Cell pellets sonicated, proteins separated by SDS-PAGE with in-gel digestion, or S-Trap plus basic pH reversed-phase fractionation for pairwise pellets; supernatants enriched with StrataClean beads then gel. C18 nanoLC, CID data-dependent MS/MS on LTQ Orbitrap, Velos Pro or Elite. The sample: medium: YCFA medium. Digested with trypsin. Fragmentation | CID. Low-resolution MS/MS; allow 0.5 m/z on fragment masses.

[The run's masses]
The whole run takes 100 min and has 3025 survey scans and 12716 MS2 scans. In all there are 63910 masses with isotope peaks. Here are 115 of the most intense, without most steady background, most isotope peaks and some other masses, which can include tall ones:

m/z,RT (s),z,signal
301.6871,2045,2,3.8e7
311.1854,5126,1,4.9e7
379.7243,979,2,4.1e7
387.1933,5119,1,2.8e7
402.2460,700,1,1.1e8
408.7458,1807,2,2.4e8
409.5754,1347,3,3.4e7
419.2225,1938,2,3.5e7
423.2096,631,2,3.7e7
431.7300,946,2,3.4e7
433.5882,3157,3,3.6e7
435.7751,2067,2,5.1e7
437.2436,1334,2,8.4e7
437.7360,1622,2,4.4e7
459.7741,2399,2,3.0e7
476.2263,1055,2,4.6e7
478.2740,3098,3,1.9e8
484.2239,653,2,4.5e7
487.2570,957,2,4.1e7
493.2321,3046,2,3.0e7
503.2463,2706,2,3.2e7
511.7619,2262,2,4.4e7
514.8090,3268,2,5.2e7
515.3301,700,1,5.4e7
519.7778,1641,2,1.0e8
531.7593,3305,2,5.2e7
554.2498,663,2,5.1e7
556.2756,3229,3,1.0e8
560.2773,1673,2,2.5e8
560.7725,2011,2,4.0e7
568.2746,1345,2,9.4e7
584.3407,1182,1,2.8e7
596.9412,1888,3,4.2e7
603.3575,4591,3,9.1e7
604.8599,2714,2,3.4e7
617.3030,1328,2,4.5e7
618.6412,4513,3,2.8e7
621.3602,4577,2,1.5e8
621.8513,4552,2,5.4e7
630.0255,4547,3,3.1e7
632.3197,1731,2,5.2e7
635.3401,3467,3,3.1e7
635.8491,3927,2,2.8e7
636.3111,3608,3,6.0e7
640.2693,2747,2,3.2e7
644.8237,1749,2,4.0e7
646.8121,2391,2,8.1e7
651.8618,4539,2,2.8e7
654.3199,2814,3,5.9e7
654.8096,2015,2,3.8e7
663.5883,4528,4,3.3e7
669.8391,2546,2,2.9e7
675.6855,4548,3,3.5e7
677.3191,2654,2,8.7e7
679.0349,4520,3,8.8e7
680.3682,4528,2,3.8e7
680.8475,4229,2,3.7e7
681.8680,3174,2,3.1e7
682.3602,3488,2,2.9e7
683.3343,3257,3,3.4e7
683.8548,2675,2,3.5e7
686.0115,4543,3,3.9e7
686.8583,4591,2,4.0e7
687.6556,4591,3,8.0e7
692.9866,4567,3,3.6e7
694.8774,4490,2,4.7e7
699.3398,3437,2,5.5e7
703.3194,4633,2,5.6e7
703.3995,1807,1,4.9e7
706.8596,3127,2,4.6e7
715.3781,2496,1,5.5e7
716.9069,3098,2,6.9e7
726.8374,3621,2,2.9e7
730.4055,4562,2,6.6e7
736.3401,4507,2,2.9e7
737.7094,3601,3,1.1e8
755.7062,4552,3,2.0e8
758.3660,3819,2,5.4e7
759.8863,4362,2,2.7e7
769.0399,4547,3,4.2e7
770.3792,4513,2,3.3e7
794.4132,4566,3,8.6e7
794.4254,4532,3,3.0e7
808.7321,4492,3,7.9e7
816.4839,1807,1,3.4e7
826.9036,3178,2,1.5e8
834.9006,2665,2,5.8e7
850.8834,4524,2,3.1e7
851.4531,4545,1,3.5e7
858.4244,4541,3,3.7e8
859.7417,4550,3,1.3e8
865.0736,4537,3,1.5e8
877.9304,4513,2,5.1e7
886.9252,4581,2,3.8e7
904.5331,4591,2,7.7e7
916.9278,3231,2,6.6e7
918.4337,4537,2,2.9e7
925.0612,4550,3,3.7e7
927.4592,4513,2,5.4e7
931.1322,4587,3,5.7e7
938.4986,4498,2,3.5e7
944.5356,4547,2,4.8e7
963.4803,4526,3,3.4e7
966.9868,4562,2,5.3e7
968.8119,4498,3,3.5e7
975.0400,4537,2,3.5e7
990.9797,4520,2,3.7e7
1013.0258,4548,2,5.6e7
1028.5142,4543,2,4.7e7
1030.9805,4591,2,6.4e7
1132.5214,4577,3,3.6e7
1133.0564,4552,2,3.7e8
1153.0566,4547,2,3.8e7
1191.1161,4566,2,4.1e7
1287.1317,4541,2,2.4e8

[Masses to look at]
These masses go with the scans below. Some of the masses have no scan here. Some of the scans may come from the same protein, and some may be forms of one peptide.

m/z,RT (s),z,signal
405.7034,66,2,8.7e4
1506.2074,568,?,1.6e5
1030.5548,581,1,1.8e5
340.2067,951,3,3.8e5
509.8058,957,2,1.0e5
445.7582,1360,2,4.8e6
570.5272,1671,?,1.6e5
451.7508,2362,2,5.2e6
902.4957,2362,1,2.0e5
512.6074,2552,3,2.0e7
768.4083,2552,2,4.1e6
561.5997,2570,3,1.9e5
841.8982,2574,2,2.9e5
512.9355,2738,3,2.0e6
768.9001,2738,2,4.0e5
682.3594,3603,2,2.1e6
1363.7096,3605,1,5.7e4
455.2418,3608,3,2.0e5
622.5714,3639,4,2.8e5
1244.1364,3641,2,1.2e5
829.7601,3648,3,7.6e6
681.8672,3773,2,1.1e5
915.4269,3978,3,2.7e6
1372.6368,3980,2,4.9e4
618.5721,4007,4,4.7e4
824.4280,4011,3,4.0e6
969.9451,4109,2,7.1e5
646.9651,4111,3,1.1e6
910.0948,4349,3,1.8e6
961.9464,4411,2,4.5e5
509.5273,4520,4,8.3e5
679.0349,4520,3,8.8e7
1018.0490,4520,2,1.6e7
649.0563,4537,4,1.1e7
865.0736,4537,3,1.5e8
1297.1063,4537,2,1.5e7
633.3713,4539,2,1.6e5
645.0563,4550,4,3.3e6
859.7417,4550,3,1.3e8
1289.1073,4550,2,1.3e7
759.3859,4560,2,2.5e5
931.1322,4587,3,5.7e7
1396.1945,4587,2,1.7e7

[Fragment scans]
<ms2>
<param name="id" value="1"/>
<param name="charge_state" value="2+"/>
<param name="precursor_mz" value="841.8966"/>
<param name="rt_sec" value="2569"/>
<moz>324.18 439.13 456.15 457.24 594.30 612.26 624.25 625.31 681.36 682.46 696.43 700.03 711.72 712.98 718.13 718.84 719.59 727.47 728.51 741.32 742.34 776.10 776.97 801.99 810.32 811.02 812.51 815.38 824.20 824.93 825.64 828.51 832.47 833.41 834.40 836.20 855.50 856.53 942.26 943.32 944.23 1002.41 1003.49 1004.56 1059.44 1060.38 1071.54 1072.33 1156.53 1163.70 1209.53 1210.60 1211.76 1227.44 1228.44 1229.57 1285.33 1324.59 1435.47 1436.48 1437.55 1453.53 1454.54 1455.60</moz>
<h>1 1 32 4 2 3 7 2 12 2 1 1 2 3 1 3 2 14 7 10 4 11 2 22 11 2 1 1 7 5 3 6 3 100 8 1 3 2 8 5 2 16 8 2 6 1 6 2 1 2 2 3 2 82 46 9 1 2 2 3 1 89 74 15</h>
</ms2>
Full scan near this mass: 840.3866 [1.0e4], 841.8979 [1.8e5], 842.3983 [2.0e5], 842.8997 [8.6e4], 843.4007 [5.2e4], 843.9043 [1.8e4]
Fragment ions: 456.15 = y(4), 457.24 = y(4) isotope, 612.26 = b(5), 624.25 = y(6), 625.31 = y(6) isotope, 681.36 = y(7), 682.46 = y(7) isotope, 711.72 = y(13)^2+, 727.47 = b(13)^2+, 741.32 = b(6), 742.34 = b(6) isotope, 776.10 = b(14)^2+, 810.32 = y(8)-H2O, 855.50 = b(7), 856.53 = b(7) isotope, 942.26 = y(9), 943.32 = y(9) isotope, 1002.41 = b(8), 1003.49 = b(8) isotope, 1059.44 = b(9), 1060.38 = b(9) isotope, 1071.54 = y(10), 1210.60 = b(11)-NH3, 1211.76 = b(11)-NH3 isotope, 1227.44 = b(11), 1228.44 = b(11) isotope, 1436.48 = b(13)-NH3, 1437.55 = b(13)-NH3 isotope, 1453.53 = b(13), 1454.54 = b(13) isotope
Candidates:
* FLHTLENM[Oxidation]GPAPEPN (prob. 0.99)

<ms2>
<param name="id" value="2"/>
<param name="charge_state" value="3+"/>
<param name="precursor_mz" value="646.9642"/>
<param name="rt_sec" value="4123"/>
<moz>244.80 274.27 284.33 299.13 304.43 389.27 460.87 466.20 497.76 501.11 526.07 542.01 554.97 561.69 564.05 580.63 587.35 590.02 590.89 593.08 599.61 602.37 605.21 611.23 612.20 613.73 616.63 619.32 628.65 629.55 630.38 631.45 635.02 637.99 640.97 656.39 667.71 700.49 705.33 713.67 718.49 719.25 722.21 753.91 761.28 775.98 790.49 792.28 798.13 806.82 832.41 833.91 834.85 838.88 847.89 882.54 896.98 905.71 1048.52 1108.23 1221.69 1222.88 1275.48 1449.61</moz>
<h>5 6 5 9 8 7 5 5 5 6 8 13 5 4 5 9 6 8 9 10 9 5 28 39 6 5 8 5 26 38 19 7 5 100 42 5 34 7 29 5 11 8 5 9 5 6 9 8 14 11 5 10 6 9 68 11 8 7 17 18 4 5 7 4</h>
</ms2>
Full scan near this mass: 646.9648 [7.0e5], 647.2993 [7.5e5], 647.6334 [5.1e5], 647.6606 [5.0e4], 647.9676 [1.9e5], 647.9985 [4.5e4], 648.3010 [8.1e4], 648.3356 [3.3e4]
Fragment ions: 274.27 = y(2), 299.13 = a(2), 389.27 = y(3), 587.35 = y(5)-H2O, 590.02 = y(10)^2+, 605.21 = y(5), 611.23 = b(10)^2+, 619.32 = b(4), 640.97 = prec-H2O^3+, 667.71 = b(11)^2+, 718.49 = y(6), 761.28 = b(6), 775.98 = b(13)^2+, 798.13 = y(14)-H2O^2+ or y(14)-NH3^2+, 806.82 = y(14)^2+, 1108.23 = b(9)
Candidates:
* YYYEAAEM[Oxidation]ALIDTDVR (prob. 0.99)

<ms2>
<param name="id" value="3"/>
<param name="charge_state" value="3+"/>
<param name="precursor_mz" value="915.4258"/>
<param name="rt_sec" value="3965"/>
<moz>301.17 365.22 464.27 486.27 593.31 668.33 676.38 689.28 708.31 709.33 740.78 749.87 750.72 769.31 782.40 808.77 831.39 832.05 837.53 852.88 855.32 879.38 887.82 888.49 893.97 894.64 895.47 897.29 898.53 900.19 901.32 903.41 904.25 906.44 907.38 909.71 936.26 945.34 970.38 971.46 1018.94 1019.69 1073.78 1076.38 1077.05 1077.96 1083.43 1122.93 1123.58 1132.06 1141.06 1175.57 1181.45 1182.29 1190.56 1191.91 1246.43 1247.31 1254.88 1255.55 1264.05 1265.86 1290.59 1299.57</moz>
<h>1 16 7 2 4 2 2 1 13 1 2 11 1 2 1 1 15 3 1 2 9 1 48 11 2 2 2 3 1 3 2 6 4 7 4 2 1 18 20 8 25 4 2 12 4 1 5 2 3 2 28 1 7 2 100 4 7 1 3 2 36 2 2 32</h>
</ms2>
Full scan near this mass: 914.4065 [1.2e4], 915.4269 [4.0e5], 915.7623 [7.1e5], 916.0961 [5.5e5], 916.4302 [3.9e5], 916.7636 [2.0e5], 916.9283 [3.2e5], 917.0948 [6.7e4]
Fragment ions: 365.22 = y(3), 464.27 = y(4), 593.31 = y(5), 676.38 = b(13)-H2O^2+, 708.31 = y(6), 709.33 = y(6) isotope, 740.78 = b(14)-H2O^2+, 749.87 = b(14)^2+, 831.39 = b(15)^2+, 855.32 = y(7), 887.82 = b(16)^2+ or y(15)^2+, 945.34 = b(17)^2+, 970.38 = y(8), 1018.94 = b(18)^2+, 1076.38 = b(19)^2+, 1083.43 = y(9), 1141.06 = b(20)^2+, 1190.56 = b(21)^2+, 1246.43 = y(10), 1247.31 = y(10) isotope, 1264.05 = b(22)^2+, 1299.57 = b(23)^2+
Candidates:
* HM[Oxidation]QVGPAYAPITSEYLDFDEVM[Oxidation]AK (prob. 0.99)

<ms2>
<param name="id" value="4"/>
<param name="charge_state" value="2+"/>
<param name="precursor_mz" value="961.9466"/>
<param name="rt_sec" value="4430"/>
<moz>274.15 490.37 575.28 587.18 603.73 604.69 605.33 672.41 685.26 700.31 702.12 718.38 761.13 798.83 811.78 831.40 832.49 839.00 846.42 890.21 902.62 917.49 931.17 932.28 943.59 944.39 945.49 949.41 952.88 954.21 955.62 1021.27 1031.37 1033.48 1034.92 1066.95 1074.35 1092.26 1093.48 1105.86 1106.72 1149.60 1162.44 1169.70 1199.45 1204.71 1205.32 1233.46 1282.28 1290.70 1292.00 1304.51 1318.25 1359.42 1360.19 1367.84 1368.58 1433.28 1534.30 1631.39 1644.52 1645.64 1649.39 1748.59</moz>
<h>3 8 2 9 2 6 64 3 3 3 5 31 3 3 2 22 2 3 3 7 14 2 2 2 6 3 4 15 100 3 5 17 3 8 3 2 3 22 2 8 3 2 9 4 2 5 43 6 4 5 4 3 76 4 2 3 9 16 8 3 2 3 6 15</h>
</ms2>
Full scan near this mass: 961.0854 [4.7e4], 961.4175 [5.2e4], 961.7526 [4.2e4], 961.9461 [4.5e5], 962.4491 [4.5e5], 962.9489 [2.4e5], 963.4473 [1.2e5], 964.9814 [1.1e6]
Relative to scan 2, this peptide measures about 15.99 Da lighter. Shared peaks include scan 2's b(6), y(2), y(5) and y(6). Moved by the same mass, divided by the ion's charge: scan 2's b(9) to 1092.26, y(14)^2+ to 798.83.
Fragment ions: 274.15 = y(2), 587.18 = y(5)-H2O, 605.33 = y(5), 700.31 = y(6)-H2O, 718.38 = y(6), 761.13 = b(6), 798.83 = y(14)^2+, 831.40 = y(7), 832.49 = y(7) isotope, 890.21 = b(7), 902.62 = y(8), 952.88 = prec-H2O^2+, 1021.27 = b(8), 1033.48 = y(9), 1074.35 = b(9)-H2O, 1092.26 = b(9), 1162.44 = y(10), 1205.32 = b(10), 1233.46 = y(11), 1304.51 = y(12), 1318.25 = b(11), 1433.28 = b(12) or y(13), 1534.30 = b(13), 1649.39 = b(14), 1748.59 = b(15)
Candidates:
* YYYEAAEMALIDTDVR (prob. 0.99)

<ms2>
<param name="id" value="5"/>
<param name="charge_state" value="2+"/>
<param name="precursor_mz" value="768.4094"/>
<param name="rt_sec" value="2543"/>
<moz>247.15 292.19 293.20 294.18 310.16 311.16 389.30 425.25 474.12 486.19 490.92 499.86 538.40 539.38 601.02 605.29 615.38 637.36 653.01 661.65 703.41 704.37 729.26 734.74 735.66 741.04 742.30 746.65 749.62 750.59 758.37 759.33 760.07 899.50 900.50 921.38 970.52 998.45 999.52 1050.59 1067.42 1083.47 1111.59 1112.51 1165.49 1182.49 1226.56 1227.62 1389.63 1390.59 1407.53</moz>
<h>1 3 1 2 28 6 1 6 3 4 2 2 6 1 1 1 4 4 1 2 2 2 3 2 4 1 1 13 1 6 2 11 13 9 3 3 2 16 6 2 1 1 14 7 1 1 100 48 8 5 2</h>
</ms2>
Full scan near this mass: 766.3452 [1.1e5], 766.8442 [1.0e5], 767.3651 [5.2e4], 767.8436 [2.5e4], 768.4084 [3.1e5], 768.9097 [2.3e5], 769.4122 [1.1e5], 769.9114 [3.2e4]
Fragment ions: 292.19 = y(2)-H2O, 310.16 = y(2), 425.25 = y(3), 486.19 = b(4), 499.86 = b(9)^2+, 538.40 = y(4), 539.38 = y(4) isotope, 615.38 = b(5), 637.36 = y(5), 661.65 = y(11)^2+, 729.26 = b(6), 750.59 = y(6), 759.33 = prec-H2O^2+, 899.50 = b(8), 900.50 = b(8) isotope, 921.38 = y(8), 998.45 = b(9), 999.52 = b(9) isotope, 1111.59 = b(10), 1112.51 = b(10) isotope, 1226.56 = b(11), 1227.62 = b(11) isotope, 1389.63 = b(12), 1390.59 = b(12) isotope
Candidates:
* TIRDENGLVIDYK (prob. 0.99)

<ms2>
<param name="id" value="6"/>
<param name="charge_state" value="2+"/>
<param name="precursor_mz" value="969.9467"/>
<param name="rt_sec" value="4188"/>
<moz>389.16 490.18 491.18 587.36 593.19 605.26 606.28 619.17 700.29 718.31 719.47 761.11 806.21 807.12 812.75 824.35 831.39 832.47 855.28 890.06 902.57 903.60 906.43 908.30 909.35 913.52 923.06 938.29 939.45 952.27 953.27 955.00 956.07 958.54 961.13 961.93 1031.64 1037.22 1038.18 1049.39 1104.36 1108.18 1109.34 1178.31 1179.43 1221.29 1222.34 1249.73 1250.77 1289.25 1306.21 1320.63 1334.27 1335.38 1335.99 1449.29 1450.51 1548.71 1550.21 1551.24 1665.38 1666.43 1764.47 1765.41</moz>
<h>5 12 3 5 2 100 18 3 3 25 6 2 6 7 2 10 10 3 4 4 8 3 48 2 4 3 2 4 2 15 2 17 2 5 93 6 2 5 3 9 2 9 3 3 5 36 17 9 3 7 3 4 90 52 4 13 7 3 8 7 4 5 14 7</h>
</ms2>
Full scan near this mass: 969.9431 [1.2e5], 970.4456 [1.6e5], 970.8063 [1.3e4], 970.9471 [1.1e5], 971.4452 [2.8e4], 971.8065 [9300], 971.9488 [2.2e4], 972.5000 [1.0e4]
Same neutral mass as scan 2, at another charge. Shared peaks include that scan's b(4), b(6), b(9), y(3), y(5) and y(6).
Fragment ions: 389.16 = y(3), 490.18 = y(4) or b(3), 605.26 = y(5), 606.28 = y(5) isotope, 619.17 = b(4), 700.29 = y(6)-H2O, 718.31 = y(6), 719.47 = y(6) isotope, 761.11 = b(6), 831.39 = y(7), 832.47 = y(7) isotope, 890.06 = b(7), 902.57 = y(8), 903.60 = y(8) isotope, 961.13 = prec-H2O^2+, 1037.22 = b(8), 1038.18 = b(8) isotope, 1049.39 = y(9), 1108.18 = b(9), 1109.34 = b(9) isotope, 1178.31 = y(10), 1221.29 = b(10), 1222.34 = b(10) isotope, 1249.73 = y(11), 1250.77 = y(11) isotope, 1320.63 = y(12), 1334.27 = b(11), 1335.38 = b(11) isotope, 1449.29 = b(12) or y(13), 1665.38 = b(14), 1666.43 = b(14) isotope, 1764.47 = b(15), 1765.41 = b(15) isotope
Candidates:
* YYYEAAEM[Oxidation]ALIDTDVR (prob. 0.99)

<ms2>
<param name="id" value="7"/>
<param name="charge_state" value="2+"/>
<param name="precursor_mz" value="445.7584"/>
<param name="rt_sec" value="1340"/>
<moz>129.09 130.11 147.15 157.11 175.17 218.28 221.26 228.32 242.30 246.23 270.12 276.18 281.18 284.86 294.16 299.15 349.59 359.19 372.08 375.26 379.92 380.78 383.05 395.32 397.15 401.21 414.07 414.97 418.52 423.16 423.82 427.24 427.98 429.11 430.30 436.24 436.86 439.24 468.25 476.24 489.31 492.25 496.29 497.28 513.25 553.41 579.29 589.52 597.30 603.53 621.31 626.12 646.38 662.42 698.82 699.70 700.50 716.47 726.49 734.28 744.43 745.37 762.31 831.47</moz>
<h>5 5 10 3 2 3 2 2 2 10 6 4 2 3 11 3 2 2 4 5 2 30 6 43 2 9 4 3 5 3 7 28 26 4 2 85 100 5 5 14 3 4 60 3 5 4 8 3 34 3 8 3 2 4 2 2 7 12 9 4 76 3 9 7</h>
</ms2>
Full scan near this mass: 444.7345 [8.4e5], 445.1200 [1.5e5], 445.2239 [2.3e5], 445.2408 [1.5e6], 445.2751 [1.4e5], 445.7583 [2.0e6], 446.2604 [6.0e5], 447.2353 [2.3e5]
Fragment ions: 130.11 = y(1)-NH3, 147.15 = y(1), 270.12 = b(2), 276.18 = y(2)-H2O, 294.16 = y(2), 395.32 = y(3), 436.86 = prec-H2O^2+, 468.25 = a(4), 496.29 = b(4), 497.28 = b(4) isotope, 579.29 = b(5)-H2O, 597.30 = b(5), 621.31 = y(5), 716.47 = y(6)-H2O or a(6), 726.49 = b(6)-H2O, 744.43 = b(6), 745.37 = b(6) isotope
Candidates:
* RLPETFK (prob. 0.98)

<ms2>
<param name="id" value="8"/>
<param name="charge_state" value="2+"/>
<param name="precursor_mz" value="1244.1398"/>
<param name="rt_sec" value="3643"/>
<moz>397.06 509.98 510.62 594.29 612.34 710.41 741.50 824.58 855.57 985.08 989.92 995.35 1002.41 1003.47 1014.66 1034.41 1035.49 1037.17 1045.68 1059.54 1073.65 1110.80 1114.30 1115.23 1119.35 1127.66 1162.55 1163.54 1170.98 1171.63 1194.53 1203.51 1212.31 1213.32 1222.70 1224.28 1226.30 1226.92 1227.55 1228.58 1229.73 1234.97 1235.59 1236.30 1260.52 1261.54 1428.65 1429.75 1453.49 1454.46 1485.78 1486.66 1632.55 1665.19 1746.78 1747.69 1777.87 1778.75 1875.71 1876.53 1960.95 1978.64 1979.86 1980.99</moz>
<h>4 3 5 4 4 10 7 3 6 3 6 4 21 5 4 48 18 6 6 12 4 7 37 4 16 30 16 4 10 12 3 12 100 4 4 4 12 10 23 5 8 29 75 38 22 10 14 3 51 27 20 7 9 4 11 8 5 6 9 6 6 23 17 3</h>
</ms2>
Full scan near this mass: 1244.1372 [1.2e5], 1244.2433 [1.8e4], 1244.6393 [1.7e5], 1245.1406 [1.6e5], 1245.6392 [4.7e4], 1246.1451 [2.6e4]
Relative to scan 1, this peptide measures about 804.49 Da heavier. Shared peaks include that scan's b(5), b(6), b(7), b(8), b(9), b(11) and b(13). Moved by the same mass: scan 1's y(4) to 1260.52 (y(11) here), y(6) to 1428.65 (y(13) here), y(7) to 1485.78 (y(14) here), y(9) to 1746.78 (y(16) here), y(10) to 1875.71 (y(17) here).
Fragment ions: 397.06 = y(3), 509.98 = y(4), 594.29 = b(5)-H2O, 612.34 = b(5), 710.41 = y(6), 741.50 = b(6), 855.57 = b(7), 1002.41 = b(8), 1003.47 = b(8) isotope, 1034.41 = y(9), 1035.49 = y(9) isotope, 1045.68 = y(19)^2+, 1059.54 = b(9), 1114.30 = y(20)^2+, 1127.66 = b(20)^2+, 1170.98 = b(21)^2+ or y(21)^2+, 1227.55 = b(11), 1228.58 = b(11) isotope, 1234.97 = prec-H2O^2+, 1260.52 = y(11), 1261.54 = y(11) isotope, 1428.65 = y(13), 1429.75 = y(13) isotope, 1453.49 = b(13), 1454.46 = b(13) isotope, 1485.78 = y(14), 1486.66 = y(14) isotope, 1632.55 = y(15), 1746.78 = y(16), 1747.69 = y(16) isotope, 1777.87 = b(16), 1778.75 = b(16) isotope, 1875.71 = y(17), 1876.53 = y(17) isotope, 1960.95 = b(18)-NH3
Candidates:
* FLHTLENM[Oxidation]GPAPEPNLTVLYSK (prob. 0.99)

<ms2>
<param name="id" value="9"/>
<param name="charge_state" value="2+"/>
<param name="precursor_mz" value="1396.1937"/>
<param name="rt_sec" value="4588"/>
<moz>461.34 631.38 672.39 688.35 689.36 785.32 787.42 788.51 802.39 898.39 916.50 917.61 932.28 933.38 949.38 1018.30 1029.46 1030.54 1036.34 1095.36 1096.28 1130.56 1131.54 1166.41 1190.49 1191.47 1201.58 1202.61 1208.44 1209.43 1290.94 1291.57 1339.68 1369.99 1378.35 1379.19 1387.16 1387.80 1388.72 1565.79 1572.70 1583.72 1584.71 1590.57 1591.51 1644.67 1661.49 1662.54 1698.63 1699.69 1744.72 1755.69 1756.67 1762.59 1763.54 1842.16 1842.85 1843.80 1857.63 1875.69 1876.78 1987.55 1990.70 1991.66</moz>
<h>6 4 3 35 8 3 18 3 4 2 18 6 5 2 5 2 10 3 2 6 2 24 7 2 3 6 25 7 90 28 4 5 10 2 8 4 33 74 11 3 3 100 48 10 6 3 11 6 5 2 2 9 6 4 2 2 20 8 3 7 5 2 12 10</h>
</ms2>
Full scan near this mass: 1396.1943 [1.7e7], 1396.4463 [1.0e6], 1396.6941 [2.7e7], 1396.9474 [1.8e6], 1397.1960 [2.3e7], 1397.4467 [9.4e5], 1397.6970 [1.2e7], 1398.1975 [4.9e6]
Fragment ions: 631.38 = y(7), 672.39 = b(6)-NH3, 688.35 = y(8), 785.32 = b(7)-NH3, 787.42 = y(9), 788.51 = y(9) isotope, 802.39 = b(7), 898.39 = y(10)-H2O, 916.50 = y(10), 917.61 = y(10) isotope, 932.28 = b(8)-NH3, 933.38 = b(8)-NH3 isotope, 949.38 = b(8), 1018.30 = b(9)-H2O, 1029.46 = y(11), 1030.54 = y(11) isotope, 1036.34 = b(9), 1130.56 = y(12), 1131.54 = y(12) isotope, 1190.49 = b(11)-H2O, 1191.47 = b(11)-NH3, 1201.58 = y(13), 1202.61 = y(13) isotope, 1208.44 = b(11), 1209.43 = b(11) isotope, 1339.68 = y(26)^2+, 1387.16 = prec-H2O^2+, 1565.79 = y(16)-H2O, 1572.70 = b(14)-H2O, 1583.72 = y(16), 1584.71 = y(16) isotope, 1590.57 = b(14), 1591.51 = b(14) isotope, 1644.67 = b(15)-NH3, 1661.49 = b(15), 1662.54 = b(15) isotope, 1698.63 = y(17), 1699.69 = y(17) isotope, 1744.72 = b(16)-H2O, 1755.69 = y(18), 1756.67 = y(18) isotope, 1842.85 = y(19), 1843.80 = y(19) isotope, 1875.69 = b(17), 1876.78 = b(17) isotope
Candidates:
* IPSYNNLFSGDPVWATLEVGGLGGDGR (prob. 0.99)

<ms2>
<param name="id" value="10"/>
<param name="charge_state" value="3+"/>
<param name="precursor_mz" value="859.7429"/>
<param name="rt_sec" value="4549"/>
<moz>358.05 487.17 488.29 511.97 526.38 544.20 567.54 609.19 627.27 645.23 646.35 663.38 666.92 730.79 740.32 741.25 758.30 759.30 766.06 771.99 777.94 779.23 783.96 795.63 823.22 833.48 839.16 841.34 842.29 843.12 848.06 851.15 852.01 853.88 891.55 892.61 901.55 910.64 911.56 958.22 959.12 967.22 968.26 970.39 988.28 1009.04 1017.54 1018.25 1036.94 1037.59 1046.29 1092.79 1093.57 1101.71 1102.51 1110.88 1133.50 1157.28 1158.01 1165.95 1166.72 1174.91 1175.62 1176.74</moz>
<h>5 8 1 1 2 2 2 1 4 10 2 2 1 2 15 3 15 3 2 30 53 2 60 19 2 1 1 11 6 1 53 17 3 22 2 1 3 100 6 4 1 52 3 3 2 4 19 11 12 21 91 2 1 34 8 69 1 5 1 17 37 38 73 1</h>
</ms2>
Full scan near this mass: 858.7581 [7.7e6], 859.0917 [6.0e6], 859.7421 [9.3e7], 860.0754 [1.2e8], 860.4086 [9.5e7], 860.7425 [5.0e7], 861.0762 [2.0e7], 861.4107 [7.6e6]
Fragment ions: 358.05 = b(3), 487.17 = b(4), 488.29 = b(4) isotope, 544.20 = b(5), 627.27 = b(6)-H2O, 740.32 = b(7)-H2O, 741.25 = b(7)-H2O isotope, 758.30 = b(7), 759.30 = b(7) isotope, 783.96 = y(20)^3+, 795.63 = y(13)^2+, 841.34 = b(8)-H2O, 842.29 = b(8)-H2O isotope, 851.15 = y(14)-H2O^2+, 853.88 = prec-H2O^3+, 901.55 = y(15)-H2O^2+, 910.64 = y(15)^2+, 967.22 = y(16)^2+, 970.39 = b(9)-H2O, 988.28 = b(9), 1017.54 = y(17)^2+ or b(18)-H2O^2+, 1036.94 = y(18)-H2O^2+, 1046.29 = y(18)^2+, 1110.88 = y(19)^2+, 1165.95 = y(20)-H2O^2+, 1174.91 = y(20)^2+
Candidates:
* DIEEGTLTEEQAQELIDHFTMK (prob. 0.99)

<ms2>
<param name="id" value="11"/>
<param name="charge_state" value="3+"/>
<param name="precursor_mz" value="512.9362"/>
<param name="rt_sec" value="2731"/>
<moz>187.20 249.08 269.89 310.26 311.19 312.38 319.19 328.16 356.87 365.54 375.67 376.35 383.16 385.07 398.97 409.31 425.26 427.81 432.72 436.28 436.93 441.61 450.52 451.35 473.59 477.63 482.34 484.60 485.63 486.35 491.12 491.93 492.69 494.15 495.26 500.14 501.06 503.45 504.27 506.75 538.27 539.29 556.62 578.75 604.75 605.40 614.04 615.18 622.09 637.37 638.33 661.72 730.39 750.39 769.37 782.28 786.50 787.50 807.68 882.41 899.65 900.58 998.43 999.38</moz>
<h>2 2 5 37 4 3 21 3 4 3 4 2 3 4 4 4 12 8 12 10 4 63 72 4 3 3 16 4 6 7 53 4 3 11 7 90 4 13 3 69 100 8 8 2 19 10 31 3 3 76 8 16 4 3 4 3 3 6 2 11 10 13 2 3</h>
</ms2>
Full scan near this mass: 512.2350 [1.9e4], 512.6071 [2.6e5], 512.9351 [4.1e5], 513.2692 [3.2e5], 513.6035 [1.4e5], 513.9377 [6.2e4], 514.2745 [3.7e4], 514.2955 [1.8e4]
Relative to scan 5, this peptide measures about 0.98 Da heavier. The peaks in common include scan 5's b(4), b(9)^2+, y(2), y(3), y(4), y(5), y(6) and y(11)^2+.
Fragment ions: 187.20 = a(2), 310.26 = y(2), 319.19 = y(5)^2+, 375.67 = y(6)^2+, 425.26 = y(3), 441.61 = y(11)^3+, 450.52 = b(8)^2+, 486.35 = b(4), 500.14 = b(9)^2+, 538.27 = y(4), 539.29 = y(4) isotope, 556.62 = b(10)^2+, 605.40 = b(11)-H2O^2+, 637.37 = y(5), 638.33 = y(5) isotope, 661.72 = y(11)^2+, 730.39 = b(6), 750.39 = y(6), 769.37 = b(7)-H2O, 787.50 = b(7), 882.41 = b(8)-H2O, 900.58 = b(8)
Candidates:
* TIRDEN[Deamidated]GLVIDYK (prob. 0.98)

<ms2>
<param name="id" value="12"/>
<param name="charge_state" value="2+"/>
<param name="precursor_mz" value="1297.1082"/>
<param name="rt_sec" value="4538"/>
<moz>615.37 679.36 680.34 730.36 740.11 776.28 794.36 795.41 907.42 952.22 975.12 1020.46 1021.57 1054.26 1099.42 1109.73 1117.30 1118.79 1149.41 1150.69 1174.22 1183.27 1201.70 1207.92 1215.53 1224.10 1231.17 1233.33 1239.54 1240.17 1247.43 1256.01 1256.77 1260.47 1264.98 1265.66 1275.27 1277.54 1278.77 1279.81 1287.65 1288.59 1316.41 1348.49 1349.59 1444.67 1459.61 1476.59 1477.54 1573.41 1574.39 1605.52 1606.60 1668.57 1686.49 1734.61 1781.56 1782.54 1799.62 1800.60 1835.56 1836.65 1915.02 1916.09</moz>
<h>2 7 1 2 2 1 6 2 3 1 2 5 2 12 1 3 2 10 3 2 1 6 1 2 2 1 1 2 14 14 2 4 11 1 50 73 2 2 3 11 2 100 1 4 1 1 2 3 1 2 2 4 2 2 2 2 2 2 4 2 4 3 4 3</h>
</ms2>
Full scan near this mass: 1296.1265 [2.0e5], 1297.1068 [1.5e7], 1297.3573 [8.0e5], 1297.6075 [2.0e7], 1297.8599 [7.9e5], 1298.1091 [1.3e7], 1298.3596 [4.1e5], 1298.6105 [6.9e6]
Against scan 10, the neutral mass is about 15.99 Da heavier. Shifted by that mass, divided by the ion's charge: scan 10's y(18)^2+ to 1054.26, y(19)^2+ to 1118.79, y(20)^2+ to 1183.27.
Fragment ions: 679.36 = y(5), 680.34 = y(5) isotope, 794.36 = y(6), 795.41 = y(6) isotope, 907.42 = y(7), 1020.46 = y(8), 1021.57 = y(8) isotope, 1054.26 = y(18)^2+, 1118.79 = y(19)^2+, 1149.41 = y(9), 1183.27 = y(20)^2+, 1239.54 = y(21)^2+, 1277.54 = y(10), 1348.49 = y(11), 1349.59 = y(11) isotope, 1459.61 = y(12)-NH3, 1476.59 = y(12), 1477.54 = y(12) isotope, 1573.41 = b(14), 1574.39 = b(14) isotope, 1605.52 = y(13), 1606.60 = y(13) isotope, 1734.61 = y(14), 1781.56 = b(16)-H2O, 1782.54 = b(16)-H2O isotope, 1799.62 = b(16), 1800.60 = b(16) isotope, 1835.56 = y(15), 1836.65 = y(15) isotope
Candidates:
* DIEEGTLTEEQAQELIDHFTM[Oxidation]K (prob. 0.99)

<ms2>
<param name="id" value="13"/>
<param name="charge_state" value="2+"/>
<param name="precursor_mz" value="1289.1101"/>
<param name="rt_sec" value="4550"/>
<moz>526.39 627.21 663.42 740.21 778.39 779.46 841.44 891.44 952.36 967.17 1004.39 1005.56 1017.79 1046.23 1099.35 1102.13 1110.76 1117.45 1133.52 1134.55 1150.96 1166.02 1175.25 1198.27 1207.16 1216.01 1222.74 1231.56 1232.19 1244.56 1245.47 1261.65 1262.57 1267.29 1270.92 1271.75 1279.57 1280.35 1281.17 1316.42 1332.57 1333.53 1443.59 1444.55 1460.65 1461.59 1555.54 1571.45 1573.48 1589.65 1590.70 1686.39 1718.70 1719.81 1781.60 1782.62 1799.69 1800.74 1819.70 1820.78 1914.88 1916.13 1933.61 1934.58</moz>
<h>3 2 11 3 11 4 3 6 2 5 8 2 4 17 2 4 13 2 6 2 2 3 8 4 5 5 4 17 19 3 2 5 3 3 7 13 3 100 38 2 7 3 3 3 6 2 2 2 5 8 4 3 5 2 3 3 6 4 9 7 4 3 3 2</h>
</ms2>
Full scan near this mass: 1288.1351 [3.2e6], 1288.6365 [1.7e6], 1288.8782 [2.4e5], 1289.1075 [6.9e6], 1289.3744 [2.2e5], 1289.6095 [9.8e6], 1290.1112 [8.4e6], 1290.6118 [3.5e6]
The same neutral mass as scan 10, at another charge and at about the same time. Shared peaks include that scan's y(18)^2+, y(19)^2+ and y(20)^2+.
Fragment ions: 627.21 = b(6)-H2O, 663.42 = y(5), 740.21 = b(7)-H2O, 778.39 = y(6), 779.46 = y(6) isotope, 841.44 = b(8)-H2O, 891.44 = y(7), 1004.39 = y(8), 1005.56 = y(8) isotope, 1046.23 = y(18)^2+, 1099.35 = b(10)-H2O, 1110.76 = y(19)^2+, 1117.45 = b(10), 1133.52 = y(9), 1134.55 = y(9) isotope, 1175.25 = y(20)^2+, 1231.56 = y(21)^2+, 1244.56 = y(10)-NH3, 1261.65 = y(10), 1262.57 = y(10) isotope, 1280.35 = prec-H2O^2+, 1316.42 = b(12), 1332.57 = y(11), 1333.53 = y(11) isotope, 1443.59 = y(12)-NH3, 1444.55 = b(13), 1460.65 = y(12), 1461.59 = y(12) isotope, 1555.54 = b(14)-H2O, 1573.48 = b(14), 1589.65 = y(13), 1590.70 = y(13) isotope, 1718.70 = y(14), 1719.81 = y(14) isotope, 1799.69 = b(16), 1800.74 = b(16) isotope, 1819.70 = y(15), 1820.78 = y(15) isotope
Candidates:
* DIEEGTLTEEQAQELIDHFTMK (prob. 0.99)

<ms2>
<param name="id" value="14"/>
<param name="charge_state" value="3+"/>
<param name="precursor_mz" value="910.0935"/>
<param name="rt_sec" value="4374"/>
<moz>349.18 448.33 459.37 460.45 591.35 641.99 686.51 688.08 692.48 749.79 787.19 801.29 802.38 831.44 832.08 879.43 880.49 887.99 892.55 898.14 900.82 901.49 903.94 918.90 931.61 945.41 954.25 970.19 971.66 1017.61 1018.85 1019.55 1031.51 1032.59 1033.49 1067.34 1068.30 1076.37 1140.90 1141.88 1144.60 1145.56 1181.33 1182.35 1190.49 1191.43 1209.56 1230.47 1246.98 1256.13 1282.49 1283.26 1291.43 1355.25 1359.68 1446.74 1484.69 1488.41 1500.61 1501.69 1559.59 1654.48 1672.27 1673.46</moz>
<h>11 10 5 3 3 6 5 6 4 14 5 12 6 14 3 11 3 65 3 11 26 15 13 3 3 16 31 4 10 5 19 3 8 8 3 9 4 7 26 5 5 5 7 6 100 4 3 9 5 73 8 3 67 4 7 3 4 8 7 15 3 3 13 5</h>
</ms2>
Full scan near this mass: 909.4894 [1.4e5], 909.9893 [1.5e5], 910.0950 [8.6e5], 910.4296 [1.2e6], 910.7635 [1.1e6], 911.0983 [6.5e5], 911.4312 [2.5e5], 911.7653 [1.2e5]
Compared with scan 3, this peptide measures about 16.00 Da lighter. Shared peaks include that scan's b(14)^2+, b(17)^2+, b(18)^2+, b(19)^2+, b(20)^2+ and b(21)^2+. Shifted by that mass, divided by the ion's charge: that scan's b(22)^2+ to 1256.13, b(23)^2+ to 1291.43, y(3) to 349.18, y(4) to 448.33, y(8) to 954.25.
Fragment ions: 349.18 = y(3), 448.33 = y(4), 591.35 = b(11)^2+, 641.99 = b(12)^2+, 749.79 = b(14)^2+, 887.99 = b(16)^2+, 945.41 = b(17)^2+, 954.25 = y(8), 1018.85 = b(18)^2+, 1067.34 = y(9), 1076.37 = b(19)^2+, 1140.90 = b(20)^2+, 1190.49 = b(21)^2+, 1230.47 = y(10), 1246.98 = b(22)-H2O^2+, 1256.13 = b(22)^2+, 1282.49 = b(12), 1291.43 = b(23)^2+, 1359.68 = y(11), 1446.74 = y(12)
Candidates:
* HM[Oxidation]QVGPAYAPITSEYLDFDEVMAK (prob. 0.99)

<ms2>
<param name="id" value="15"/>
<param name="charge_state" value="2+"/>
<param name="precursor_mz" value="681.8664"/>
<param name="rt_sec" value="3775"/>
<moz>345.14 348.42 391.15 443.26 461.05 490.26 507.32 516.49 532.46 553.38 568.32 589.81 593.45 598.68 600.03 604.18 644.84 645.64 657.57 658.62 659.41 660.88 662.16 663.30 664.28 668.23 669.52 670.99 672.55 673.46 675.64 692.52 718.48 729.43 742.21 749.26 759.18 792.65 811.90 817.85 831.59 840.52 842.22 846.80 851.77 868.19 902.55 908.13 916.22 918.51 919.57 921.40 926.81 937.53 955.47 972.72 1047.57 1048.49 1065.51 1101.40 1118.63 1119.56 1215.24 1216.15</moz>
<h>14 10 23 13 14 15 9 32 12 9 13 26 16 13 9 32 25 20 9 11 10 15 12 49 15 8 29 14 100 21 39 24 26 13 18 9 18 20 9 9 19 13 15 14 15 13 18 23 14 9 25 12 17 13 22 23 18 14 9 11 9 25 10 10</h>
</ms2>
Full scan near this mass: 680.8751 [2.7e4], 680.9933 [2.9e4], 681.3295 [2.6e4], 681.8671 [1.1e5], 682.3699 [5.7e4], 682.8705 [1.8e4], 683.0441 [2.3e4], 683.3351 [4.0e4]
Fragment ions: 391.15 = y(3), 490.26 = y(4), 532.46 = b(5), 604.18 = y(6), 672.55 = prec-H2O^2+, 718.48 = y(7), 831.59 = y(8), 902.55 = y(9), 972.72 = b(10), 1065.51 = y(10)
Candidates:
* ALLYAINGGVDEK (prob. 0.99)

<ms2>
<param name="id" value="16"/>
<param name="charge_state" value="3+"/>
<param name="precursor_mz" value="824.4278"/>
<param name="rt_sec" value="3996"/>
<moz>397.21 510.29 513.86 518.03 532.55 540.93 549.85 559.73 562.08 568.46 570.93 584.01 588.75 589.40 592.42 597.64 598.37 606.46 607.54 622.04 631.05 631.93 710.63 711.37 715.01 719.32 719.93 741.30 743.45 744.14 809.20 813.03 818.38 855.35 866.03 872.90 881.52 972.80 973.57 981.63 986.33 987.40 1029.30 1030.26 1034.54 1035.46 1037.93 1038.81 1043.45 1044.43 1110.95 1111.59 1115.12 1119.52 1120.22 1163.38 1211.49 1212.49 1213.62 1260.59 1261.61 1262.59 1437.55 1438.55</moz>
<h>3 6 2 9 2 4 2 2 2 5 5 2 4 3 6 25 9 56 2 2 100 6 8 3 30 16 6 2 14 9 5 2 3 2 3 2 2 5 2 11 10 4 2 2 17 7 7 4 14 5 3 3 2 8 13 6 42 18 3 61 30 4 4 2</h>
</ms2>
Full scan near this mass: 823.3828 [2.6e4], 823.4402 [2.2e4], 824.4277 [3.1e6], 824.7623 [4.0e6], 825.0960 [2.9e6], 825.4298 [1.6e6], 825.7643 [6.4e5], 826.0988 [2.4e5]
Compared with scan 8, the neutral mass is about 16.00 Da lighter. The peaks in common include that scan's b(6), b(7), y(3), y(4), y(9) and y(11). Moved by the same mass, divided by the ion's charge: scan 8's b(8) to 986.33, b(9) to 1043.45, b(11) to 1211.49, b(13) to 1437.55, b(20)^2+ to 1119.52.
Fragment ions: 397.21 = y(3), 510.29 = y(4), 518.03 = y(9)^2+, 597.64 = b(11)-H2O^2+ or b(11)-NH3^2+, 606.46 = b(11)^2+, 631.05 = y(11)^2+, 715.01 = y(13)^2+, 719.32 = b(13)^2+, 741.30 = b(6), 743.45 = y(14)^2+, 855.35 = b(7), 866.03 = y(16)^2+, 981.63 = b(18)^2+, 986.33 = b(8), 987.40 = b(8) isotope, 1034.54 = y(9), 1035.46 = y(9) isotope, 1043.45 = b(9), 1044.43 = b(9) isotope, 1119.52 = b(20)^2+, 1211.49 = b(11), 1212.49 = b(11) isotope, 1260.59 = y(11), 1261.61 = y(11) isotope, 1437.55 = b(13), 1438.55 = b(13) isotope
Candidates:
* FLHTLENMGPAPEPNLTVLYSK (prob. 0.99)

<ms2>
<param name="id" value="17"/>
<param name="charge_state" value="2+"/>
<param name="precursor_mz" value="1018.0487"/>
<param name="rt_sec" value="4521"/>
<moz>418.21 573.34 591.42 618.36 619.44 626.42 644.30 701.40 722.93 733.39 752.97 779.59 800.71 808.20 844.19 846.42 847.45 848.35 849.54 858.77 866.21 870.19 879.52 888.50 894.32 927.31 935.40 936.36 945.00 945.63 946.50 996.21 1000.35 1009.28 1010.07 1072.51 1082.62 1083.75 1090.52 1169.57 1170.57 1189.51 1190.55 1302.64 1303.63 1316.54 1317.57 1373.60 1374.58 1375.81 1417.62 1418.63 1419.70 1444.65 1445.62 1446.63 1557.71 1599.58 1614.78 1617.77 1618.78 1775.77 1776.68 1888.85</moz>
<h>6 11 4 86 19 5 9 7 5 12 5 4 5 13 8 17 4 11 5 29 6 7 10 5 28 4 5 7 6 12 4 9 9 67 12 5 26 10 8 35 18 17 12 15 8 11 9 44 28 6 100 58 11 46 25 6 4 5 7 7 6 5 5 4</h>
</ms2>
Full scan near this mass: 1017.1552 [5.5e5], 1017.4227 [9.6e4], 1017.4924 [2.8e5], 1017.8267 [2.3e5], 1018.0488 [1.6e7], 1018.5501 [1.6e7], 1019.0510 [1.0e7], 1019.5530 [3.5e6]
Fragment ions: 418.21 = y(4), 573.34 = b(6)-H2O, 591.42 = b(6), 618.36 = y(6), 619.44 = y(6) isotope, 644.30 = b(7)-H2O, 701.40 = b(8)-H2O, 722.93 = y(14)^2+, 733.39 = y(7), 752.97 = b(15)^2+, 779.59 = y(15)^2+, 808.20 = y(16)^2+, 846.42 = y(8), 847.45 = y(8) isotope, 848.35 = b(9)-H2O, 849.54 = b(9)-H2O isotope, 858.77 = y(17)^2+, 866.21 = b(9), 879.52 = b(18)-H2O^2+, 888.50 = b(18)^2+, 894.32 = y(18)^2+, 935.40 = b(10)-H2O, 945.00 = b(19)^2+, 945.63 = y(9), 946.50 = y(9) isotope, 1009.28 = prec-H2O^2+, 1072.51 = b(11)-H2O, 1082.62 = y(10), 1083.75 = y(10) isotope, 1090.52 = b(11), 1169.57 = y(11), 1170.57 = y(11) isotope, 1189.51 = b(12), 1190.55 = b(12) isotope, 1302.64 = b(13), 1303.63 = b(13) isotope, 1316.54 = y(12), 1317.57 = y(12) isotope, 1373.60 = y(13), 1374.58 = y(13) isotope, 1417.62 = b(14), 1418.63 = b(14) isotope, 1444.65 = y(14), 1445.62 = y(14) isotope, 1557.71 = y(15), 1599.58 = b(16)-H2O, 1614.78 = y(16), 1617.77 = b(16), 1618.78 = b(16) isotope, 1775.77 = b(18), 1776.68 = b(18) isotope, 1888.85 = b(19)
Candidates:
* TFATGIAGFSHVIDSLSAIK (prob. 0.99)

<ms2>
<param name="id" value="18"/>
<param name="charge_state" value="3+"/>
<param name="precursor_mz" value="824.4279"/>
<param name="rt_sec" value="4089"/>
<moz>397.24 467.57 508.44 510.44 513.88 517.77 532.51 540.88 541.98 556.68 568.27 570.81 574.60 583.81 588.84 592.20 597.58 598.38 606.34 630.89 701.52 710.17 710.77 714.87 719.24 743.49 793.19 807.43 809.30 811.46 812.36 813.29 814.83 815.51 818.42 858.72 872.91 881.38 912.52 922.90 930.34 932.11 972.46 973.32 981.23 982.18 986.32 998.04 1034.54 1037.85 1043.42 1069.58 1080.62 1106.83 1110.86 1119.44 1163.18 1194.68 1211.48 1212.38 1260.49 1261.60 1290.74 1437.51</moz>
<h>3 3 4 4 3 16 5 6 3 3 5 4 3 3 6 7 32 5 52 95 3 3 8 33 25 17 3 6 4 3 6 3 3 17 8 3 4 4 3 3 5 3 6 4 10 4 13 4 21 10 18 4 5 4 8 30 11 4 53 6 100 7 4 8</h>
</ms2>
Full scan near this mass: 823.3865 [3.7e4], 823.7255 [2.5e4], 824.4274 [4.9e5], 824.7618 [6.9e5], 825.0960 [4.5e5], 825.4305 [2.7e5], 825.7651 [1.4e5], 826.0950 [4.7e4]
Same precursor as scan 16, but 2 min later. Recurring here: that scan's b(20)^2+, y(3), y(9), y(9)^2+, y(11), y(11)^2+, y(13)^2+ and y(14)^2+.
Fragment ions: 397.24 = y(3), 517.77 = y(9)^2+, 570.81 = b(10)^2+, 592.20 = y(5)-NH3, 597.58 = b(11)-H2O^2+ or b(11)-NH3^2+, 606.34 = b(11)^2+, 630.89 = y(11)^2+, 714.87 = y(13)^2+, 719.24 = b(13)^2+, 743.49 = y(14)^2+, 881.38 = b(16)^2+, 930.34 = y(17)^2+, 932.11 = b(17)^2+, 981.23 = b(18)^2+, 986.32 = b(8), 1034.54 = y(9), 1037.85 = b(19)^2+ or y(19)^2+, 1043.42 = b(9), 1119.44 = b(20)^2+, 1163.18 = b(21)^2+, 1211.48 = b(11), 1212.38 = b(11) isotope, 1260.49 = y(11), 1261.60 = y(11) isotope, 1437.51 = b(13)
Candidates:
* FLHTLENMGPAPEPNLTVLYSK (prob. 0.99)

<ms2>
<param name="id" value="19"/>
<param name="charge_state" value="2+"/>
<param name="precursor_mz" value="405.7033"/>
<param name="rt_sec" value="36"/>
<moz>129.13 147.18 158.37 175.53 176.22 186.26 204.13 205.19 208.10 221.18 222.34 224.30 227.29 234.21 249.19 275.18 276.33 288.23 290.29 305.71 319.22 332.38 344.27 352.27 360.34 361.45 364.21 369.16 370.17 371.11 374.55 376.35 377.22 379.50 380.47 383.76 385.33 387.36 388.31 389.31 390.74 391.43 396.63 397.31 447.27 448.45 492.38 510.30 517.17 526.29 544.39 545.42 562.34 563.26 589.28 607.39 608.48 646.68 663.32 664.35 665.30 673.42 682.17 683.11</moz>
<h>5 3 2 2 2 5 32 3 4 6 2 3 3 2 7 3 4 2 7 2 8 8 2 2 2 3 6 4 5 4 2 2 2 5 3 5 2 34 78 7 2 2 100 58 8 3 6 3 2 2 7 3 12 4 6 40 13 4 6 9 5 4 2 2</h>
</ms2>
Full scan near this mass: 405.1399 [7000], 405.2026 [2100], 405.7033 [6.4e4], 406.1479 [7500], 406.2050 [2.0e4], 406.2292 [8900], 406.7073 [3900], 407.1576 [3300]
Fragment ions: 129.13 = y(1)-H2O, 147.18 = y(1), 204.13 = y(2), 221.18 = a(2), 249.19 = b(2), 319.22 = y(3), 332.38 = y(6)^2+, 364.21 = b(3), 396.63 = prec-H2O^2+, 447.27 = y(4), 448.45 = y(4) isotope, 492.38 = b(4), 544.39 = y(5)-H2O, 545.42 = y(5)-H2O isotope, 562.34 = y(5), 563.26 = y(5) isotope, 589.28 = b(5)-H2O, 607.39 = b(5), 608.48 = b(5) isotope, 663.32 = y(6), 664.35 = b(6)
Candidates:
* FTDKN[Deamidated]GK (prob. 0.99)

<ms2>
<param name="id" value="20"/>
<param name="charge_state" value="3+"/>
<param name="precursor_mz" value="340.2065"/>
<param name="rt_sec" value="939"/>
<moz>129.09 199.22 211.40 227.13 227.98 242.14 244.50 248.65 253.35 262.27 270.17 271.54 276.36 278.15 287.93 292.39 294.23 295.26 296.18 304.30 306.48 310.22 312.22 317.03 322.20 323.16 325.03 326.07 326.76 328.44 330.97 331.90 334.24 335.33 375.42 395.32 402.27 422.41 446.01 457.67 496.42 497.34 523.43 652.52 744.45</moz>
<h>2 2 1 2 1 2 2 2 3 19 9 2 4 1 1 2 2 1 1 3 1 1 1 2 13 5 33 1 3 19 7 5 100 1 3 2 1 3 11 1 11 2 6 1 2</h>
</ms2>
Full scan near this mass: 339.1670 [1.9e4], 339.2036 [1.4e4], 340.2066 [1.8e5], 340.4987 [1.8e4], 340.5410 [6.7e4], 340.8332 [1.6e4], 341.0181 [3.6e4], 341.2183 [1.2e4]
Against scan 7, this peptide measures about 128.10 Da heavier. The peaks in common include scan 7's b(2) and b(4). Moved by the same mass: that scan's y(2) to 422.41 (y(3) here), y(3) to 523.43 (y(4) here).
Fragment ions: 242.14 = a(2), 262.27 = y(4)^2+, 270.17 = b(2), 326.76 = y(5)^2+, 334.24 = prec-H2O^3+, 375.42 = y(6)^2+, 422.41 = y(3), 496.42 = b(4), 497.34 = b(4) isotope, 523.43 = y(4)
Candidates:
* RLPETFKK (prob. 0.98)

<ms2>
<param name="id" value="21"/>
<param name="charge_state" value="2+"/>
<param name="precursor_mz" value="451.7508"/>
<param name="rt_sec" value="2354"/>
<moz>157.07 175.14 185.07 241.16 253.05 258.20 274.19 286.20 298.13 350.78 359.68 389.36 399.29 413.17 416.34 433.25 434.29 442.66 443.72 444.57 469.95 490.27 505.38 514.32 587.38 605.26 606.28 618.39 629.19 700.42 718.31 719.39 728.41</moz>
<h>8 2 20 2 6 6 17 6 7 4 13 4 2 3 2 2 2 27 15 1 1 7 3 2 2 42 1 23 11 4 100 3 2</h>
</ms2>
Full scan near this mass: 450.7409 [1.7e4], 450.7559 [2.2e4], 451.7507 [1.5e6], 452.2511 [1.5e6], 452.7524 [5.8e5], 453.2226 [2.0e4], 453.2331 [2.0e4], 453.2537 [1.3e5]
Compared with scan 4, this peptide measures about 1020.39 Da lighter. Shared peaks include that scan's y(2), y(5) and y(6). Shifted by that mass: scan 4's b(10) to 185.07 (b(2) here), b(11) to 298.13 (b(3) here), b(13) to 514.32 (b(5) here), b(14) to 629.19 (b(6) here), b(15) to 728.41 (b(7) here).
Fragment ions: 157.07 = a(2) or y(1)-H2O, 175.14 = y(1), 185.07 = b(2), 274.19 = y(2), 298.13 = b(3), 350.78 = y(6)-H2O^2+, 359.68 = y(6)^2+, 389.36 = y(3), 413.17 = b(4), 442.66 = prec-H2O^2+, 490.27 = y(4), 514.32 = b(5), 587.38 = y(5)-H2O, 605.26 = y(5), 606.28 = y(5) isotope, 629.19 = b(6), 718.31 = y(6), 719.39 = y(6) isotope, 728.41 = b(7)
Candidates:
* ALIDTDVR (prob. 0.99)

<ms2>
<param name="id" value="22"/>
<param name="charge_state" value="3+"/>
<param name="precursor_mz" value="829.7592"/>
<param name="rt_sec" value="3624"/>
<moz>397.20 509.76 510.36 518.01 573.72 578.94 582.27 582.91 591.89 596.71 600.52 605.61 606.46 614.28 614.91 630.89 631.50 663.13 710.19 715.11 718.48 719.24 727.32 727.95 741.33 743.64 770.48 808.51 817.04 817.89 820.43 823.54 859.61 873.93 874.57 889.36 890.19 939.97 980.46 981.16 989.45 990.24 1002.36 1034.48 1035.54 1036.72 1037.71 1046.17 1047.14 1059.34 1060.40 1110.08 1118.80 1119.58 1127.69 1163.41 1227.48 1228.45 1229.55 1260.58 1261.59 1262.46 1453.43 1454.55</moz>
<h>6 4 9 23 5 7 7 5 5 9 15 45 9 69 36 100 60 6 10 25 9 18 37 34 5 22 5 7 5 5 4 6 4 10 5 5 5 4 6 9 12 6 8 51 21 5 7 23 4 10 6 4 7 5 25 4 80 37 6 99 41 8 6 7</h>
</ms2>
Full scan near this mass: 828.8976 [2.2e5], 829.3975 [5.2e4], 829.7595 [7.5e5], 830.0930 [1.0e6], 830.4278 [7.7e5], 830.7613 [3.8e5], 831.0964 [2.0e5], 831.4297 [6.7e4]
The same neutral mass as scan 8, in a different charge state and at about the same time. The peaks in common include scan 8's b(9), b(11), b(20)^2+, y(3), y(4), y(6), y(9) and y(11).
Fragment ions: 397.20 = y(3), 510.36 = y(4), 518.01 = y(9)^2+, 582.27 = y(10)^2+, 614.28 = b(11)^2+, 630.89 = y(11)^2+, 710.19 = y(6), 715.11 = y(13)^2+, 718.48 = b(13)-H2O^2+, 727.32 = b(13)^2+, 741.33 = b(6), 817.04 = y(15)^2+, 823.54 = y(7), 873.93 = y(16)^2+, 889.36 = b(16)^2+, 939.97 = b(17)^2+, 980.46 = b(18)-H2O^2+, 989.45 = b(18)^2+, 1002.36 = b(8), 1034.48 = y(9), 1035.54 = y(9) isotope, 1046.17 = b(19)^2+, 1059.34 = b(9), 1060.40 = b(9) isotope, 1127.69 = b(20)^2+, 1163.41 = y(10), 1227.48 = b(11), 1228.45 = b(11) isotope, 1260.58 = y(11), 1261.59 = y(11) isotope
Candidates:
* FLHTLENM[Oxidation]GPAPEPNLTVLYSK (prob. 0.99)

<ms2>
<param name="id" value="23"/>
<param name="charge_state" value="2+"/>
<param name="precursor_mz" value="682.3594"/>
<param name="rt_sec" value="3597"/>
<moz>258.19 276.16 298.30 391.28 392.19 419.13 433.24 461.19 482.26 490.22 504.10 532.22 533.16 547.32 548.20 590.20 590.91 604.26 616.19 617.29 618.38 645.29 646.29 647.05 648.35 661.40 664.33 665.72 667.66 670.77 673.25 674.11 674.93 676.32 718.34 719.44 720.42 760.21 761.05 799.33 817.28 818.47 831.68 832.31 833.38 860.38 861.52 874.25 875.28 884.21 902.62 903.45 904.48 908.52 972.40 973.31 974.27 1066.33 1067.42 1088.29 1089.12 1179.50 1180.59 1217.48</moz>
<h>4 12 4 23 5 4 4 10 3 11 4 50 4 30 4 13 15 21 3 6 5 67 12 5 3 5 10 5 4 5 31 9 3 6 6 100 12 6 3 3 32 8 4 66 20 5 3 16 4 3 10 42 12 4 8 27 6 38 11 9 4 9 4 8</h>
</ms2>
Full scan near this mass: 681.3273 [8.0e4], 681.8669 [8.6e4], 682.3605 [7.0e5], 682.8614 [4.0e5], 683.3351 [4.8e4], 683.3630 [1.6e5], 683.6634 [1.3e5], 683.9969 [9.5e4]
Compared with scan 15, this peptide measures about 0.99 Da heavier. The peaks in common include scan 15's b(5), y(3), y(4) and y(6).
Fragment ions: 258.19 = y(2)-H2O, 276.16 = y(2), 298.30 = b(3), 391.28 = y(3), 392.19 = y(3) isotope, 433.24 = a(4), 461.19 = b(4), 490.22 = y(4), 504.10 = a(5), 532.22 = b(5), 533.16 = b(5) isotope, 547.32 = y(5), 548.20 = y(5) isotope, 590.20 = y(11)^2+, 604.26 = y(6), 617.29 = a(6), 645.29 = b(6), 646.29 = b(6) isotope, 673.25 = prec-H2O^2+, 719.44 = y(7), 720.42 = y(7) isotope, 760.21 = b(7), 761.05 = b(7) isotope, 799.33 = b(8)-H2O, 817.28 = b(8), 818.47 = b(8) isotope, 832.31 = y(8), 833.38 = y(8) isotope, 874.25 = b(9), 875.28 = b(9) isotope, 903.45 = y(9), 904.48 = y(9) isotope, 973.31 = b(10), 974.27 = b(10) isotope, 1066.33 = y(10), 1067.42 = y(10) isotope, 1088.29 = b(11), 1089.12 = b(11) isotope, 1179.50 = y(11), 1180.59 = y(11) isotope, 1217.48 = b(12)
Candidates:
* ALLYAIN[Deamidated]GGVDEK (prob. 0.99)

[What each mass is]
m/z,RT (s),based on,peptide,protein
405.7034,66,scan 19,FTDKN[Deamidated]GK,Formate acetyltransferase (A0A1M5ZWD1)
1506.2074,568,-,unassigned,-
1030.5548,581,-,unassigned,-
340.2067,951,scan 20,RLPETFKK,Formate acetyltransferase (A0A1M5ZWD1)
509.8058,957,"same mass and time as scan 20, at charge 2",RLPETFKK,Formate acetyltransferase (A0A1M5ZWD1)
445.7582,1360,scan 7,RLPETFK,Formate acetyltransferase (A0A1M5ZWD1)
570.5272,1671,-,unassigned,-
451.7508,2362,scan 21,ALIDTDVR,Formate acetyltransferase (A0A1M5ZWD1)
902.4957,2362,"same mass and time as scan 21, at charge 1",ALIDTDVR,Formate acetyltransferase (A0A1M5ZWD1)
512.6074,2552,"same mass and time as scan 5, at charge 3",TIRDENGLVIDYK,Formate acetyltransferase (A0A1M5ZWD1)
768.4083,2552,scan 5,TIRDENGLVIDYK,Formate acetyltransferase (A0A1M5ZWD1)
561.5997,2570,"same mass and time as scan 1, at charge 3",FLHTLENM[Oxidation]GPAPEPN,Formate acetyltransferase (A0A1M5ZWD1)
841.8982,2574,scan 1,FLHTLENM[Oxidation]GPAPEPN,Formate acetyltransferase (A0A1M5ZWD1)
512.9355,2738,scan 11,TIRDEN[Deamidated]GLVIDYK,Formate acetyltransferase (A0A1M5ZWD1)
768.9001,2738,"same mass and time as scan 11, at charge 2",TIRDEN[Deamidated]GLVIDYK,Formate acetyltransferase (A0A1M5ZWD1)
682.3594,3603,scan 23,ALLYAIN[Deamidated]GGVDEK,Formate acetyltransferase (A0A1M5ZWD1)
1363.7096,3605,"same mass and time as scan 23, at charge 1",ALLYAIN[Deamidated]GGVDEK,Formate acetyltransferase (A0A1M5ZWD1)
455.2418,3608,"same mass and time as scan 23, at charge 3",ALLYAIN[Deamidated]GGVDEK,Formate acetyltransferase (A0A1M5ZWD1)
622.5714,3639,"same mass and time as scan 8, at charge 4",FLHTLENM[Oxidation]GPAPEPNLTVLYSK,Formate acetyltransferase (A0A1M5ZWD1)
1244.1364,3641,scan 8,FLHTLENM[Oxidation]GPAPEPNLTVLYSK,Formate acetyltransferase (A0A1M5ZWD1)
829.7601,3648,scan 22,FLHTLENM[Oxidation]GPAPEPNLTVLYSK,Formate acetyltransferase (A0A1M5ZWD1)
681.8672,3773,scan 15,ALLYAINGGVDEK,Formate acetyltransferase (A0A1M5ZWD1)
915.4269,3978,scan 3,HM[Oxidation]QVGPAYAPITSEYLDFDEVM[Oxidation]AK,Formate acetyltransferase (A0A1M5ZWD1)
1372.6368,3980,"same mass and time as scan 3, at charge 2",HM[Oxidation]QVGPAYAPITSEYLDFDEVM[Oxidation]AK,Formate acetyltransferase (A0A1M5ZWD1)
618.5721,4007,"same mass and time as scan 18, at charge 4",FLHTLENMGPAPEPNLTVLYSK,Formate acetyltransferase (A0A1M5ZWD1)
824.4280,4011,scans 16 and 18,FLHTLENMGPAPEPNLTVLYSK,Formate acetyltransferase (A0A1M5ZWD1)
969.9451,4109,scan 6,YYYEAAEM[Oxidation]ALIDTDVR,Formate acetyltransferase (A0A1M5ZWD1)
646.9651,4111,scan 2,YYYEAAEM[Oxidation]ALIDTDVR,Formate acetyltransferase (A0A1M5ZWD1)
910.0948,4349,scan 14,HM[Oxidation]QVGPAYAPITSEYLDFDEVMAK,Formate acetyltransferase (A0A1M5ZWD1)
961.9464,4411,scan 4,YYYEAAEMALIDTDVR,Formate acetyltransferase (A0A1M5ZWD1)
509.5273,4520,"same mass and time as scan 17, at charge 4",TFATGIAGFSHVIDSLSAIK,Formate acetyltransferase (A0A1M5ZWD1)
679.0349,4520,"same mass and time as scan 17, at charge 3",TFATGIAGFSHVIDSLSAIK,Formate acetyltransferase (A0A1M5ZWD1)
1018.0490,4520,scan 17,TFATGIAGFSHVIDSLSAIK,Formate acetyltransferase (A0A1M5ZWD1)
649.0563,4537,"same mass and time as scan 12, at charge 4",DIEEGTLTEEQAQELIDHFTM[Oxidation]K,Formate acetyltransferase (A0A1M5ZWD1)
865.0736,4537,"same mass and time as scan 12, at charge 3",DIEEGTLTEEQAQELIDHFTM[Oxidation]K,Formate acetyltransferase (A0A1M5ZWD1)
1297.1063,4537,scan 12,DIEEGTLTEEQAQELIDHFTM[Oxidation]K,Formate acetyltransferase (A0A1M5ZWD1)
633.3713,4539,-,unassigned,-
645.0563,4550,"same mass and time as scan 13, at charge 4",DIEEGTLTEEQAQELIDHFTMK,Formate acetyltransferase (A0A1M5ZWD1)
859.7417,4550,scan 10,DIEEGTLTEEQAQELIDHFTMK,Formate acetyltransferase (A0A1M5ZWD1)
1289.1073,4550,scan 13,DIEEGTLTEEQAQELIDHFTMK,Formate acetyltransferase (A0A1M5ZWD1)
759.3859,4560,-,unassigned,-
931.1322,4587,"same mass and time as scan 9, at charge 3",IPSYNNLFSGDPVWATLEVGGLGGDGR,Formate acetyltransferase (A0A1M5ZWD1)
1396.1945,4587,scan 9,IPSYNNLFSGDPVWATLEVGGLGGDGR,Formate acetyltransferase (A0A1M5ZWD1)

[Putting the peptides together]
- Scans 1, 2, 3, 4, 5, 6, 7, 8, 9, 10, 11, 12, 13, 14, 15, 16, 17, 18, 19, 20, 21, 22 and 23: 13 peptides of Formate acetyltransferase (SAMN02745229_02783, A0A1M5ZWD1, Butyrivibrio fibrisolvens). These scans cover residues 293-314, 323-349, 359-388, 443-486, 512-527, 529-548 and 554-566 of its 764 residues.